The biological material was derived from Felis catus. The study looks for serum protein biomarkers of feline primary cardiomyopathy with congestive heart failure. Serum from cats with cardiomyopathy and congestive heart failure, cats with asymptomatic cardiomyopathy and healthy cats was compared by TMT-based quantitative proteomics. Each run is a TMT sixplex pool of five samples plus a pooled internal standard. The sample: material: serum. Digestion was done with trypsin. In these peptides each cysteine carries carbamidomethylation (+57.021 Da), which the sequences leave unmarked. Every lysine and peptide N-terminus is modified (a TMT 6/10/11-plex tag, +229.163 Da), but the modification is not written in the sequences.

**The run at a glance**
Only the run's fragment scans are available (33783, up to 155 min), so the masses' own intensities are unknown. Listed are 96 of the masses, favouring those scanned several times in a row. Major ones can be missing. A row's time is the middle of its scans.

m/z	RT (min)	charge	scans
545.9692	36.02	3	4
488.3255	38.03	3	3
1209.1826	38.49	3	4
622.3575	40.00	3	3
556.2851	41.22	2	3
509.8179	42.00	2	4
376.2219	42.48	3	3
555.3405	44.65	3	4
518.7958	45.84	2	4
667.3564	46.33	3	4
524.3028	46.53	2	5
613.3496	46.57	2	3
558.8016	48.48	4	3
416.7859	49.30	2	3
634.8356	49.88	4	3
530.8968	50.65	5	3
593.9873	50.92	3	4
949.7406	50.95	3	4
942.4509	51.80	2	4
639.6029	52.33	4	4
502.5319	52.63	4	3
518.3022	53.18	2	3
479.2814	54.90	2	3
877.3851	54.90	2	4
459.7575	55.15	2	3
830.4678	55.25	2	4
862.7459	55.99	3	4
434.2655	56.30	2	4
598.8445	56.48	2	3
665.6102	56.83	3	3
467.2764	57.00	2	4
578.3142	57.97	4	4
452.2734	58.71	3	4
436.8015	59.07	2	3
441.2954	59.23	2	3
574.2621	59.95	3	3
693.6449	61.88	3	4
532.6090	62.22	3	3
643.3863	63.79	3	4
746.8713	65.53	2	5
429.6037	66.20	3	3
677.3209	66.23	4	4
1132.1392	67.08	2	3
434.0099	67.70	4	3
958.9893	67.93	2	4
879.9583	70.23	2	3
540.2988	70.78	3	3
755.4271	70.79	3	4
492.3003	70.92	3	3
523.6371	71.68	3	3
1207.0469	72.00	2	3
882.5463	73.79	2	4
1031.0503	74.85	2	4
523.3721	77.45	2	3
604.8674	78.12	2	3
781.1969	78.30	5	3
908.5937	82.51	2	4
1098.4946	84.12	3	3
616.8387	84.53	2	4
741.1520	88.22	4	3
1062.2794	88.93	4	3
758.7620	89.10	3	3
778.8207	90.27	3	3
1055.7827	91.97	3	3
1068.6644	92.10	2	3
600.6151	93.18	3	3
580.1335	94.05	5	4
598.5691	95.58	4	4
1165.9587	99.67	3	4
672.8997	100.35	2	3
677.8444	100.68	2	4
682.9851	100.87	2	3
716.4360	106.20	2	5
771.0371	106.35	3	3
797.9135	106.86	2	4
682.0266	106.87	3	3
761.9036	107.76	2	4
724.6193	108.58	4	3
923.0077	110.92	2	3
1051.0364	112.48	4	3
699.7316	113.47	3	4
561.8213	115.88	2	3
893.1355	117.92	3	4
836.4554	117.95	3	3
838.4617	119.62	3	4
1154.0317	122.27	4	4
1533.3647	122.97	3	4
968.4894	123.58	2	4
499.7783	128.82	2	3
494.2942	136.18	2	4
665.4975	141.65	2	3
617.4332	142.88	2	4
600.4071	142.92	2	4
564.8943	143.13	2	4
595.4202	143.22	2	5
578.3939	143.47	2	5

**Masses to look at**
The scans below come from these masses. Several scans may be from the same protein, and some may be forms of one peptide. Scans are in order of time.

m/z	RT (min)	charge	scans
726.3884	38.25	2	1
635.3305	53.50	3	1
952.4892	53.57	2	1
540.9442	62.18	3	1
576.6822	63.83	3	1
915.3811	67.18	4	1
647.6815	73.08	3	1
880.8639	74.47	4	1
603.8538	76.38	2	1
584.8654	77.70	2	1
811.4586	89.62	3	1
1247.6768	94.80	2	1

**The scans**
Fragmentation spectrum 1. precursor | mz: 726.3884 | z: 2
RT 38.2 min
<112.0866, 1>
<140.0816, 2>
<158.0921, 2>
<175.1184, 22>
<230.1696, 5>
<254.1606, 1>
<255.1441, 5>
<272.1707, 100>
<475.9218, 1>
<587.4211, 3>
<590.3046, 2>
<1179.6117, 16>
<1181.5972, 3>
Hits: {"KCTESDPR as its M+1 isotope": 0.75}
Protein: Ig-like domain-containing protein (IGHM, A0ABI7Y0A9), if the peptide is right
Peaks accounted for:
  175.1184 y1
  272.1707 y2
  587.4211 b1
  1179.6117 b6
  590.3046 b6(2+)
  158.0921 y1-NH3
  254.1606 y2-H2O
  255.1441 y2-NH3
  112.0866 immonium R-NH3
  230.1696 intact tag

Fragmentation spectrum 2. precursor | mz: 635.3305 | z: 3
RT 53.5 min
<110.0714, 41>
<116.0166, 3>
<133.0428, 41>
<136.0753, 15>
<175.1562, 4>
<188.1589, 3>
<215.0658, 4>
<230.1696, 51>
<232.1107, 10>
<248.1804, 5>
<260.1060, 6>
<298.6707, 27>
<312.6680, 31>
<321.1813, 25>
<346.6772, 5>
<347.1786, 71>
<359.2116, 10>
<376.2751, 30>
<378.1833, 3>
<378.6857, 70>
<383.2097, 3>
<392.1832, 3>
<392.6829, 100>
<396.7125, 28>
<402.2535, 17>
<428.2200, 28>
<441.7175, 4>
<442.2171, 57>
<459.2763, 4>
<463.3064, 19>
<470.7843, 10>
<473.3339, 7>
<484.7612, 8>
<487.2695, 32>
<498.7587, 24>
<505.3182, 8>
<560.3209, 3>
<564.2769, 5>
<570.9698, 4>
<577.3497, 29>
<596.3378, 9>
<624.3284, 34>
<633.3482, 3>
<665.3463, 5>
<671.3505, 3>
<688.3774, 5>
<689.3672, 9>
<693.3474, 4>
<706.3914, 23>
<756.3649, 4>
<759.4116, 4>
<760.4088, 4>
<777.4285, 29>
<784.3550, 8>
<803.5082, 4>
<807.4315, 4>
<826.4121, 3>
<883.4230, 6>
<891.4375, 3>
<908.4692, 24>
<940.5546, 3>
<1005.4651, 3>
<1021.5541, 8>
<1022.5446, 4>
Hits: {"EQHCVIMAENSK": 0.99}
Protein: Plasminogen (PLG, A0ABI7ZLQ3)
Peaks accounted for:
  376.2751 y1
  463.3064 y2
  577.3497 y3
  706.3914 y4
  777.4285 y5
  908.4692 y6
  1021.5541 y7
  359.2116 b1
  487.2695 b2
  624.3284 b3
  312.6680 b3(2+)
  784.3550 b4
  392.6829 b4(2+)
  883.4230 b5
  442.2171 b5(2+)
  498.7587 b6(2+)
  564.2769 b7(2+)
  560.3209 y3-NH3
  688.3774 y4-H2O
  689.3672 y4-NH3
  759.4116 y5-H2O
  760.4088 y5-NH3
  891.4375 y6-NH3
  459.2763 a2
  596.3378 a3
  756.3649 a4
  232.1107 int. CV-CO
  260.1060 int. CV
  110.0714 immonium H
  133.0428 immonium C(cam)
  230.1696 intact tag

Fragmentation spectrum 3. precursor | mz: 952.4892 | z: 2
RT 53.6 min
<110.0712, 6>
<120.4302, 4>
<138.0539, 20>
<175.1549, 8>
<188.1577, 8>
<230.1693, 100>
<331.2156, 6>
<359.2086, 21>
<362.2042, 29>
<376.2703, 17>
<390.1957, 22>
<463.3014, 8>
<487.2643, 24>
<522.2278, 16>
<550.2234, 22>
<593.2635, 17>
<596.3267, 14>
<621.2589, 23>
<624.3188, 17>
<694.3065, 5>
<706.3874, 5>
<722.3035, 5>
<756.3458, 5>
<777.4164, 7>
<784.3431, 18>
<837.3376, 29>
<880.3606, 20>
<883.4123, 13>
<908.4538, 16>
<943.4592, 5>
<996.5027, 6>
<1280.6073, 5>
Same neutral mass as scan 2, at another charge and at about the same time. Shared peaks include scan 2's b3, b4, b5, y1, y2, y4, y5 and y6.
Hits: {"EQHCVIMAENSK": 0.99}
Protein: Plasminogen (PLG, A0ABI7ZLQ3)
Peaks accounted for:
  376.2703 y1
  463.3014 y2
  706.3874 y4
  777.4164 y5
  908.4538 y6
  359.2086 b1
  487.2643 b2
  624.3188 b3
  784.3431 b4
  883.4123 b5
  996.5027 b6
  756.3458 b11-NH3(2+)
  331.2156 a1
  596.3267 a3
  943.4592 prec-H2O(2+)
  110.0712 immonium H

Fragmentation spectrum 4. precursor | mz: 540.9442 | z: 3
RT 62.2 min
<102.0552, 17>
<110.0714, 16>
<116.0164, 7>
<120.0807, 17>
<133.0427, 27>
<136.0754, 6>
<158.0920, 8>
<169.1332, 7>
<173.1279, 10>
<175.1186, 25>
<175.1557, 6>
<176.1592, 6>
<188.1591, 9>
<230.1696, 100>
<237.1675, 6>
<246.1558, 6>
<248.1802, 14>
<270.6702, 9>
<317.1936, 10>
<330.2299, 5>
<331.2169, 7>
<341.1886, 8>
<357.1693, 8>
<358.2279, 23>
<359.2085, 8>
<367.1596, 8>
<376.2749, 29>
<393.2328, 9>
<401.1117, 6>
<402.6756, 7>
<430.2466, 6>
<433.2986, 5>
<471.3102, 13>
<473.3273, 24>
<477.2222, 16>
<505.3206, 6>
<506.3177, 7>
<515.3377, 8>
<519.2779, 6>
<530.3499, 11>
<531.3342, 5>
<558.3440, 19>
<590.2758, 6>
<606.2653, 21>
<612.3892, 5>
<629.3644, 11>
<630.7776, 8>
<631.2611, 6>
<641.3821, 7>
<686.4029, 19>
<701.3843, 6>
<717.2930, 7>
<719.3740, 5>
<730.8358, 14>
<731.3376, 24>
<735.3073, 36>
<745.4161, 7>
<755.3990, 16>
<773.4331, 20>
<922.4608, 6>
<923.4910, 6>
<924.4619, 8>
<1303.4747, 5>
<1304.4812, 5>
Hits: {"QLSAGSIEECAAR": 0.99}
Protein: Plasminogen (PLG, A0ABI7ZLQ3)
Peaks accounted for:
  175.1186 y1
  246.1558 y2
  317.1936 y3
  477.2222 y4
  606.2653 y5
  735.3073 y6
  358.2279 b1
  471.3102 b2
  558.3440 b3
  686.4029 b5
  773.4331 b6
  158.0920 y1-NH3
  717.2930 y6-H2O
  330.2299 a1
  530.3499 a3
  102.0552 immonium E
  133.0427 immonium C(cam)
  230.1696 intact tag

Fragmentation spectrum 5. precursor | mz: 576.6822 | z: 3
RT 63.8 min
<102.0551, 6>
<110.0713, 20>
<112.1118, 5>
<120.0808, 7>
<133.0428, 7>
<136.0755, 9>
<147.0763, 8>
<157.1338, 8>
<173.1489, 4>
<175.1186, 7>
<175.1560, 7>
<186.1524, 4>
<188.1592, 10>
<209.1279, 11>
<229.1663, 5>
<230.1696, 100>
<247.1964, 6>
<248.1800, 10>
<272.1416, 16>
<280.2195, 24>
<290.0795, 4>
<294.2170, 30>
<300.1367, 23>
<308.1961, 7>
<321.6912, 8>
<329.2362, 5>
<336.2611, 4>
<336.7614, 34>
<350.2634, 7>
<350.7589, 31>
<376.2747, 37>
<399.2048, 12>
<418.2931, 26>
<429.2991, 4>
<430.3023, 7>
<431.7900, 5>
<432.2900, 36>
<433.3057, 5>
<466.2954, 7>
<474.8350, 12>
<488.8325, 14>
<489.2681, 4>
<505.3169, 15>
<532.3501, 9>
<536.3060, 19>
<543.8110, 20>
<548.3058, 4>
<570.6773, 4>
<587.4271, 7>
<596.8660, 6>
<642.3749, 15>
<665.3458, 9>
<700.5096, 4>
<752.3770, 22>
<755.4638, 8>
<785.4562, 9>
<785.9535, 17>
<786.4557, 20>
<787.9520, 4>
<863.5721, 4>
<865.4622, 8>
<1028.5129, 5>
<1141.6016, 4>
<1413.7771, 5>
Hits: {"KIYLSECK": 0.99}
Protein: Plasminogen (PLG, A0ABI7ZLQ3)
Peaks accounted for:
  376.2747 y1
  536.3060 y2
  665.3458 y3
  752.3770 y4
  865.4622 y5
  1141.6016 y7
  587.4271 b1
  294.2170 b1(2+)
  700.5096 b2
  350.7589 b2(2+)
  863.5721 b3
  432.2900 b3(2+)
  488.8325 b4(2+)
  532.3501 b5(2+)
  596.8660 b6(2+)
  570.6773 prec-H2O(3+)
  102.0551 immonium E
  133.0428 immonium C(cam)
  136.0755 immonium Y
  230.1696 intact tag

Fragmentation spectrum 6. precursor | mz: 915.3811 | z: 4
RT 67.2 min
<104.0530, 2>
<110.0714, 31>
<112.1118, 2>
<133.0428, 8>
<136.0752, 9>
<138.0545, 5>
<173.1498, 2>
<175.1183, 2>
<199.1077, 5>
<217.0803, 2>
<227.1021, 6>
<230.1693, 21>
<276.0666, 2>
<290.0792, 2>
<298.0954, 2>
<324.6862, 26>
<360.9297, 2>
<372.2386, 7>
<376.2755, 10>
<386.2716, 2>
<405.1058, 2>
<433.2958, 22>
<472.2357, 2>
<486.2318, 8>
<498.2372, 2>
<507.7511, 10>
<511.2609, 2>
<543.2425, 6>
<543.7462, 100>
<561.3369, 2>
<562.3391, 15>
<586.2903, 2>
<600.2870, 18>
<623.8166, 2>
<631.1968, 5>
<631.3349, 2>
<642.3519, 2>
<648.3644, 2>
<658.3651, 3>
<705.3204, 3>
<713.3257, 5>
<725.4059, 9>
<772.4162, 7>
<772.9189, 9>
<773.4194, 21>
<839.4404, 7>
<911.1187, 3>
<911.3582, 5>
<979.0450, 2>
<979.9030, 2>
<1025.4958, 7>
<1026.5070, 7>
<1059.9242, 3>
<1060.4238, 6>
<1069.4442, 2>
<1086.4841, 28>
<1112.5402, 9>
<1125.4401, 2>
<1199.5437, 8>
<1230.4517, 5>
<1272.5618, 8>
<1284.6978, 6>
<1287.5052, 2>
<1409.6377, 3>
Hits: {"RFDYCDIPECEDECMHCSGENYEGK": 0.99}
Protein: Plasminogen (PLG, A0ABI7ZLQ3)
Peaks accounted for:
  376.2755 y1
  433.2958 y2
  562.3391 y3
  725.4059 y4
  839.4404 y5
  1025.4958 y7
  1112.5402 y8
  1272.5618 y9
  1409.6377 y10
  705.3204 y10(2+)
  1230.4517 y18(2+)
  386.2716 b1
  648.3644 b3
  324.6862 b3(2+)
  486.2318 b5(2+)
  1086.4841 b6
  543.7462 b6(2+)
  600.2870 b7(2+)
  713.3257 b9(2+)
  979.9030 b13(2+)
  1059.9242 b14(2+)
  1125.4401 b15(2+)
  631.3349 b3-NH3
  1069.4442 b6-NH3
  911.1187 prec-NH3(4+)
  199.1077 int. PE-CO
  227.1021 int. PE
  276.0666 int. CD
  290.0792 int. EC
  298.0954 int. HC
  405.1058 int. CED
  631.1968 int. PECED
  104.0530 immonium M
  110.0714 immonium H
  133.0428 immonium C(cam)
  136.0752 immonium Y
  230.1693 intact tag
  1026.5070 y7 M+1
  1060.4238 b14(2+) M+1

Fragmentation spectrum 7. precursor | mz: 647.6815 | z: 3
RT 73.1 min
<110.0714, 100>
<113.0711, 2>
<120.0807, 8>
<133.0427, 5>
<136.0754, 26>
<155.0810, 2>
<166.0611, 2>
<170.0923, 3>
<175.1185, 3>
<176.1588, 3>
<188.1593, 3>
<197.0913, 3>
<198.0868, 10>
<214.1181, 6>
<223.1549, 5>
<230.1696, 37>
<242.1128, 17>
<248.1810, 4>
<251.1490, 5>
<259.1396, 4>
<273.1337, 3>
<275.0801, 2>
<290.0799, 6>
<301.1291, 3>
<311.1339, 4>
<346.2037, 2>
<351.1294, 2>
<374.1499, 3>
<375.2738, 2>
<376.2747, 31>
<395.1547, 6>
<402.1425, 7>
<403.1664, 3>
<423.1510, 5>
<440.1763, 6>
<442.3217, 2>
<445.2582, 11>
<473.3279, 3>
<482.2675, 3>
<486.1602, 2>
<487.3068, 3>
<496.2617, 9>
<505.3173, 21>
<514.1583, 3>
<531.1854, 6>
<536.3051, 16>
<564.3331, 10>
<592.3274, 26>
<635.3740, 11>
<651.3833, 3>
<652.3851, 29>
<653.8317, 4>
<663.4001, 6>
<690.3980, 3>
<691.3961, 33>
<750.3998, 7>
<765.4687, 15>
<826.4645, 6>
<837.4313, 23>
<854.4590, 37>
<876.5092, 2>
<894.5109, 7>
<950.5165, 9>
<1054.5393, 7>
Hits: {"TNFVYHLSDVCK": 0.99}
Protein: Joining chain of multimeric IgA and IgM (AK6, A0ABI7X8W1)
Peaks accounted for:
  376.2747 y1
  536.3051 y2
  635.3740 y3
  750.3998 y4
  837.4313 y5
  950.5165 y6
  445.2582 b2
  592.3274 b3
  691.3961 b4
  854.4590 b5
  496.2617 b6(2+)
  653.8317 b9(2+)
  564.3331 a3
  663.4001 a4
  826.4645 a5
  223.1549 int. HL-CO
  251.1490 int. HL
  273.1337 int. YH-CO
  301.1291 int. YH
  110.0714 immonium H
  120.0807 immonium F
  133.0427 immonium C(cam)
  136.0754 immonium Y
  230.1696 intact tag

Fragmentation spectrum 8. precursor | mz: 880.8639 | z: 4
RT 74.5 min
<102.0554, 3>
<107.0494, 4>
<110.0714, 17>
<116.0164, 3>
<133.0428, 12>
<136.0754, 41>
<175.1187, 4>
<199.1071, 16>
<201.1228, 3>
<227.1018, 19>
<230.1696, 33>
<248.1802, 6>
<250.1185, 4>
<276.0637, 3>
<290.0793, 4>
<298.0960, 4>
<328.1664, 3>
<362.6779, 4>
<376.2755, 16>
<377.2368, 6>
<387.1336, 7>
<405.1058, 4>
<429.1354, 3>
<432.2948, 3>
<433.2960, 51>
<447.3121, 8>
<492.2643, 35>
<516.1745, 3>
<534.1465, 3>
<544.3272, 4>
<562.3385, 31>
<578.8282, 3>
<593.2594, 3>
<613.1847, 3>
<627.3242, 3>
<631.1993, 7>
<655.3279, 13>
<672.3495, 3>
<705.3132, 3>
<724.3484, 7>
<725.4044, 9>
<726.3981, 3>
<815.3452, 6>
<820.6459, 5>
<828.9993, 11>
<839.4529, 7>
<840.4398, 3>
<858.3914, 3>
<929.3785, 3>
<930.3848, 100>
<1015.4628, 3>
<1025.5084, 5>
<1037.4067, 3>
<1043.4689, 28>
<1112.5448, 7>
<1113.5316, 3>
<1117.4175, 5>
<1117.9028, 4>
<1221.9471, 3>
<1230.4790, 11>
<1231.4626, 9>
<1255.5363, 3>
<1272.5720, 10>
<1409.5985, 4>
Hits: {"FDYCDIP[Oxidation]ECEDECMHCSGENYEGK as its M+2 isotope": 0.55, "FDYCDIPECEDECM[Oxidation]HCSGENYEGK as its M+2 isotope": 0.30}
Protein: Plasminogen (PLG, A0ABI7ZLQ3)
Fragments explained for the leading candidate:
  376.2755 y1
  433.2960 y2
  562.3385 y3
  725.4044 y4
  1025.5084 y7
  1112.5448 y8
  1272.5720 y9
  705.3132 y10(2+)
  1037.4067 y15(2+)
  1117.4175 y16(2+)
  377.2368 b1
  492.2643 b2
  655.3279 b3
  930.3848 b5
  1043.4689 b6
  544.3272 y3-H2O
  1255.5363 y9-NH3
  276.0637 int. CD
  290.0793 int. EC
  298.0960 int. HC
  405.1058 int. CED
  429.1354 int. CMH
  534.1465 int. ECED
  102.0554 immonium E
  110.0714 immonium H
  133.0428 immonium C(cam)
  136.0754 immonium Y
  230.1696 intact tag

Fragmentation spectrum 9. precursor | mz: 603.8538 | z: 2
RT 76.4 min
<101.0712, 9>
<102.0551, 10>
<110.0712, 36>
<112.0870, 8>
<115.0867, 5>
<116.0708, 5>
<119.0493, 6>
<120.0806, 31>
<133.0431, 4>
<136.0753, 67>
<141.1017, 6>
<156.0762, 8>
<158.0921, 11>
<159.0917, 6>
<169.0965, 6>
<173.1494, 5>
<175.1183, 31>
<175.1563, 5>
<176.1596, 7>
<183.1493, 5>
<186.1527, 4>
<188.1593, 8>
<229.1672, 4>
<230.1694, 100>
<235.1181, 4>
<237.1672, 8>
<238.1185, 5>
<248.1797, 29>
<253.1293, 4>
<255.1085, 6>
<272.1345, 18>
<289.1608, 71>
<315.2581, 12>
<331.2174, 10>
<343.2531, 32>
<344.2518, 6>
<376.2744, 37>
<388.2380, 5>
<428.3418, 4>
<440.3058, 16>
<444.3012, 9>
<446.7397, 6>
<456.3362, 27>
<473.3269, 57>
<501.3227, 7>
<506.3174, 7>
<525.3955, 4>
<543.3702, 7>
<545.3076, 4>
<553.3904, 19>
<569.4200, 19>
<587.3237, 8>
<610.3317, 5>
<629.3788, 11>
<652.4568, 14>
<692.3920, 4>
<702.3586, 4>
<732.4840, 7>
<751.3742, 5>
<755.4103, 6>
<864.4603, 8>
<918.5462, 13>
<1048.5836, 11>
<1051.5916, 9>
Hits: {"LLIYAN[Deamidated]NR": 0.99}
Protein: Ig lambda variable (A0A291NH82)
Peaks accounted for:
  175.1183 y1
  289.1608 y2
  238.1185 y4(2+)
  751.3742 y6
  864.4603 y7
  343.2531 b1
  456.3362 b2
  569.4200 b3
  732.4840 b4
  918.5462 b6
  158.0921 y1-NH3
  272.1345 y2-NH3
  315.2581 a1
  428.3418 a2
  112.0870 immonium R-NH3
  136.0753 immonium Y
  230.1694 intact tag

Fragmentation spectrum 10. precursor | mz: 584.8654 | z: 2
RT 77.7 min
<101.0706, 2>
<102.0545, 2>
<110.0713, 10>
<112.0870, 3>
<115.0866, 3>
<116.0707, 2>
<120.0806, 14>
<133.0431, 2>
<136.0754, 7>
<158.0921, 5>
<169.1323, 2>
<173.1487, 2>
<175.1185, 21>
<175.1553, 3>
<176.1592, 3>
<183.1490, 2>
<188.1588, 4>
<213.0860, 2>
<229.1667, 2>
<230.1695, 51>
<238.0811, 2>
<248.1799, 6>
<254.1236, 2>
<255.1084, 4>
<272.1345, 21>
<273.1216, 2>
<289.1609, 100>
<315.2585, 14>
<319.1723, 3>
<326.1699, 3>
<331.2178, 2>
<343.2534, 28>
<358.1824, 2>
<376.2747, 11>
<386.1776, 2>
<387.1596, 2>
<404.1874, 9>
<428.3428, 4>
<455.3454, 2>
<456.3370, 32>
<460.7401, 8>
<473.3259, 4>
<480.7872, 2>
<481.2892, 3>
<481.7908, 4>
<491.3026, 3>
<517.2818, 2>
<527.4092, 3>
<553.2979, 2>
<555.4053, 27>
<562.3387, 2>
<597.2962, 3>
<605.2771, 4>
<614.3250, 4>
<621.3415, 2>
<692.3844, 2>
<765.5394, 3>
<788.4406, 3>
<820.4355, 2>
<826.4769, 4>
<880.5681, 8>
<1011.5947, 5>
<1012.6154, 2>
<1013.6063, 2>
Hits: {"IIVPLN[Deamidated]NR": 0.99}
Protein: Joining chain of multimeric IgA and IgM (AK6, A0ABI7X8W1)
Peaks accounted for:
  175.1185 y1
  289.1609 y2
  404.1874 y3
  614.3250 y5
  826.4769 y7
  343.2534 b1
  456.3370 b2
  555.4053 b3
  765.5394 b5
  880.5681 b6
  158.0921 y1-NH3
  272.1345 y2-NH3
  386.1776 y3-H2O
  387.1596 y3-NH3
  597.2962 y5-NH3
  315.2585 a1
  428.3428 a2
  527.4092 a3
  326.1699 int. PLN[Deamidated]
  112.0870 immonium R-NH3
  230.1695 intact tag

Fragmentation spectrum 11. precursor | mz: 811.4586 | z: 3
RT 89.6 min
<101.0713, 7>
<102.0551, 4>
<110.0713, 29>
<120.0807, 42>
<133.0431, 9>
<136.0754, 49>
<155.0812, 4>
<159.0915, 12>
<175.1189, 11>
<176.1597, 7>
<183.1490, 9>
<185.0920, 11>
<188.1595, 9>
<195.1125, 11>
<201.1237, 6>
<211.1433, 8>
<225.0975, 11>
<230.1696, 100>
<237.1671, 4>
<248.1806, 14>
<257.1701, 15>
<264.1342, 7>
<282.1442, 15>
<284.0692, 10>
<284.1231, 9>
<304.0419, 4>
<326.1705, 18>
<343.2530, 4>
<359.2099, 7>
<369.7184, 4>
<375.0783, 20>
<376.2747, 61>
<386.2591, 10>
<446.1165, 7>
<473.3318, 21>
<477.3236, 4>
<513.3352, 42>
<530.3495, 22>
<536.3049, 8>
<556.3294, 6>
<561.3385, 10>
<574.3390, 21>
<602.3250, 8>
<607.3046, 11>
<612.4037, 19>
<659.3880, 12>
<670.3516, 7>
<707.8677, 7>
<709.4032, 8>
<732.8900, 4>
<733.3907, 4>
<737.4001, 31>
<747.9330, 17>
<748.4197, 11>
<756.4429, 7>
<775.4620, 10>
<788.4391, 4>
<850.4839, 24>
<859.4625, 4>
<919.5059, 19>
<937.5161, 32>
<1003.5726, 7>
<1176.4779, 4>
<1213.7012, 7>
Hits: {"GVSTYLSPPSPLDLYVHK as its M+1 isotope": 0.99}
Protein: Ig-like domain-containing protein (IGHM, A0ABI7Y0A9)
Peaks accounted for:
  376.2747 y1
  513.3352 y2
  257.1701 y2(2+)
  612.4037 y3
  775.4620 y4
  1003.5726 y6
  1213.7012 y8
  747.9330 y11(2+)
  386.2591 b2
  574.3390 b4
  737.4001 b5
  850.4839 b6
  937.5161 b7
  556.3294 b4-H2O
  919.5059 b7-H2O
  709.4032 a5
  183.1490 int. PL-CO
  185.0920 int. SP
  195.1125 int. PP
  201.1237 int. LS
  211.1433 int. PL
  264.1342 int. SPP-H2O
  282.1442 int. SPP
  326.1705 int. PLD
  607.3046 int. PPSPLD
  110.0713 immonium H
  136.0754 immonium Y
  230.1696 intact tag

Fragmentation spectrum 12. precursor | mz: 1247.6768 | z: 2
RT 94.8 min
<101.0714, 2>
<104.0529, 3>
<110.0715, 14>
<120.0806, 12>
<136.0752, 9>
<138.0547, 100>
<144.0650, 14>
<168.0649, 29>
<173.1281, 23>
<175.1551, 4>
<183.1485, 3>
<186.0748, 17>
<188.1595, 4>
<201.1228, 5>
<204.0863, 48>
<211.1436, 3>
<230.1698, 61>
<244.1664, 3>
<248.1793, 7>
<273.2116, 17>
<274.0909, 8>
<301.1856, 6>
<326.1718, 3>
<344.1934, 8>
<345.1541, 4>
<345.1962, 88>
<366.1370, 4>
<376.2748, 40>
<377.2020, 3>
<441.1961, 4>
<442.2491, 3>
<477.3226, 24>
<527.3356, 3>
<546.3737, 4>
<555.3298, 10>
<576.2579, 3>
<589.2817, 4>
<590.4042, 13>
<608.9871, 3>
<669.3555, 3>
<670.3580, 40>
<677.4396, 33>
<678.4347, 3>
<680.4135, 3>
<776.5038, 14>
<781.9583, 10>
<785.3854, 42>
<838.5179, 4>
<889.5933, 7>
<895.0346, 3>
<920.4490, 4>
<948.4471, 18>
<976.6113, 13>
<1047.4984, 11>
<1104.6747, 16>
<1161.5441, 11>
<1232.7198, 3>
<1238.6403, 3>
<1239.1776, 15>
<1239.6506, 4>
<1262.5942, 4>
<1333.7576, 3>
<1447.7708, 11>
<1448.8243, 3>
Hits: {"DPLDDYVNTQGASLVSLTK": 0.99}
Protein: Plasminogen (PLG, A0ABI7ZLQ3)
Peaks accounted for:
  376.2748 y1
  477.3226 y2
  590.4042 y3
  677.4396 y4
  776.5038 y5
  889.5933 y6
  976.6113 y7
  1104.6747 y9
  1232.7198 y10
  345.1962 b1
  442.2491 b2
  555.3298 b3
  670.3580 b4
  785.3854 b5
  948.4471 b6
  1161.5441 b8
  1262.5942 b9
  527.3356 a3
  920.4490 a6
  1239.1776 prec-NH3(2+)
  173.1281 int. SL-CO
  183.1485 int. PL-CO
  201.1228 int. SL
  211.1436 int. PL
  326.1718 int. PLD
  441.1961 int. PLDD
  101.0714 immonium Q
  136.0752 immonium Y
  230.1698 intact tag

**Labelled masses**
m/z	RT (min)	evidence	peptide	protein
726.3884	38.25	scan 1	KCTESDPR as its M+1 isotope (uncertain)	IGHM, if the peptide is right
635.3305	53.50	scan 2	EQHCVIMAENSK	PLG
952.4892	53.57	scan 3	EQHCVIMAENSK	PLG
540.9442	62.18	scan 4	QLSAGSIEECAAR	PLG
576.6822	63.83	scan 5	KIYLSECK	PLG
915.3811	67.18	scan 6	RFDYCDIPECEDECMHCSGENYEGK	PLG
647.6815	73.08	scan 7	TNFVYHLSDVCK	AK6
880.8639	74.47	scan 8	FDYCDIP[Oxidation]ECEDECMHCSGENYEGK as its M+2 isotope (site uncertain)	PLG
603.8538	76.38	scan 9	LLIYAN[Deamidated]NR	Ig lambda variable (A0A291NH82)
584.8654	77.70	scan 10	IIVPLN[Deamidated]NR	AK6
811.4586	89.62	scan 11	GVSTYLSPPSPLDLYVHK as its M+1 isotope	IGHM
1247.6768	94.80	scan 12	DPLDDYVNTQGASLVSLTK	PLG

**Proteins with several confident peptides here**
- Scans 2, 3, 4, 5, 6, 8 and 12: 6 peptides of Plasminogen (PLG, A0ABI7ZLQ3). These scans cover residues 20-38, 40-52, 70-81, 97-104 and 172-196 of its 812 residues.
- Scans 7 and 10: 2 peptides of Joining chain of multimeric IgA and IgM (AK6, A0ABI7X8W1). These scans cover residues 132-139 and 151-162 of its 227 residues.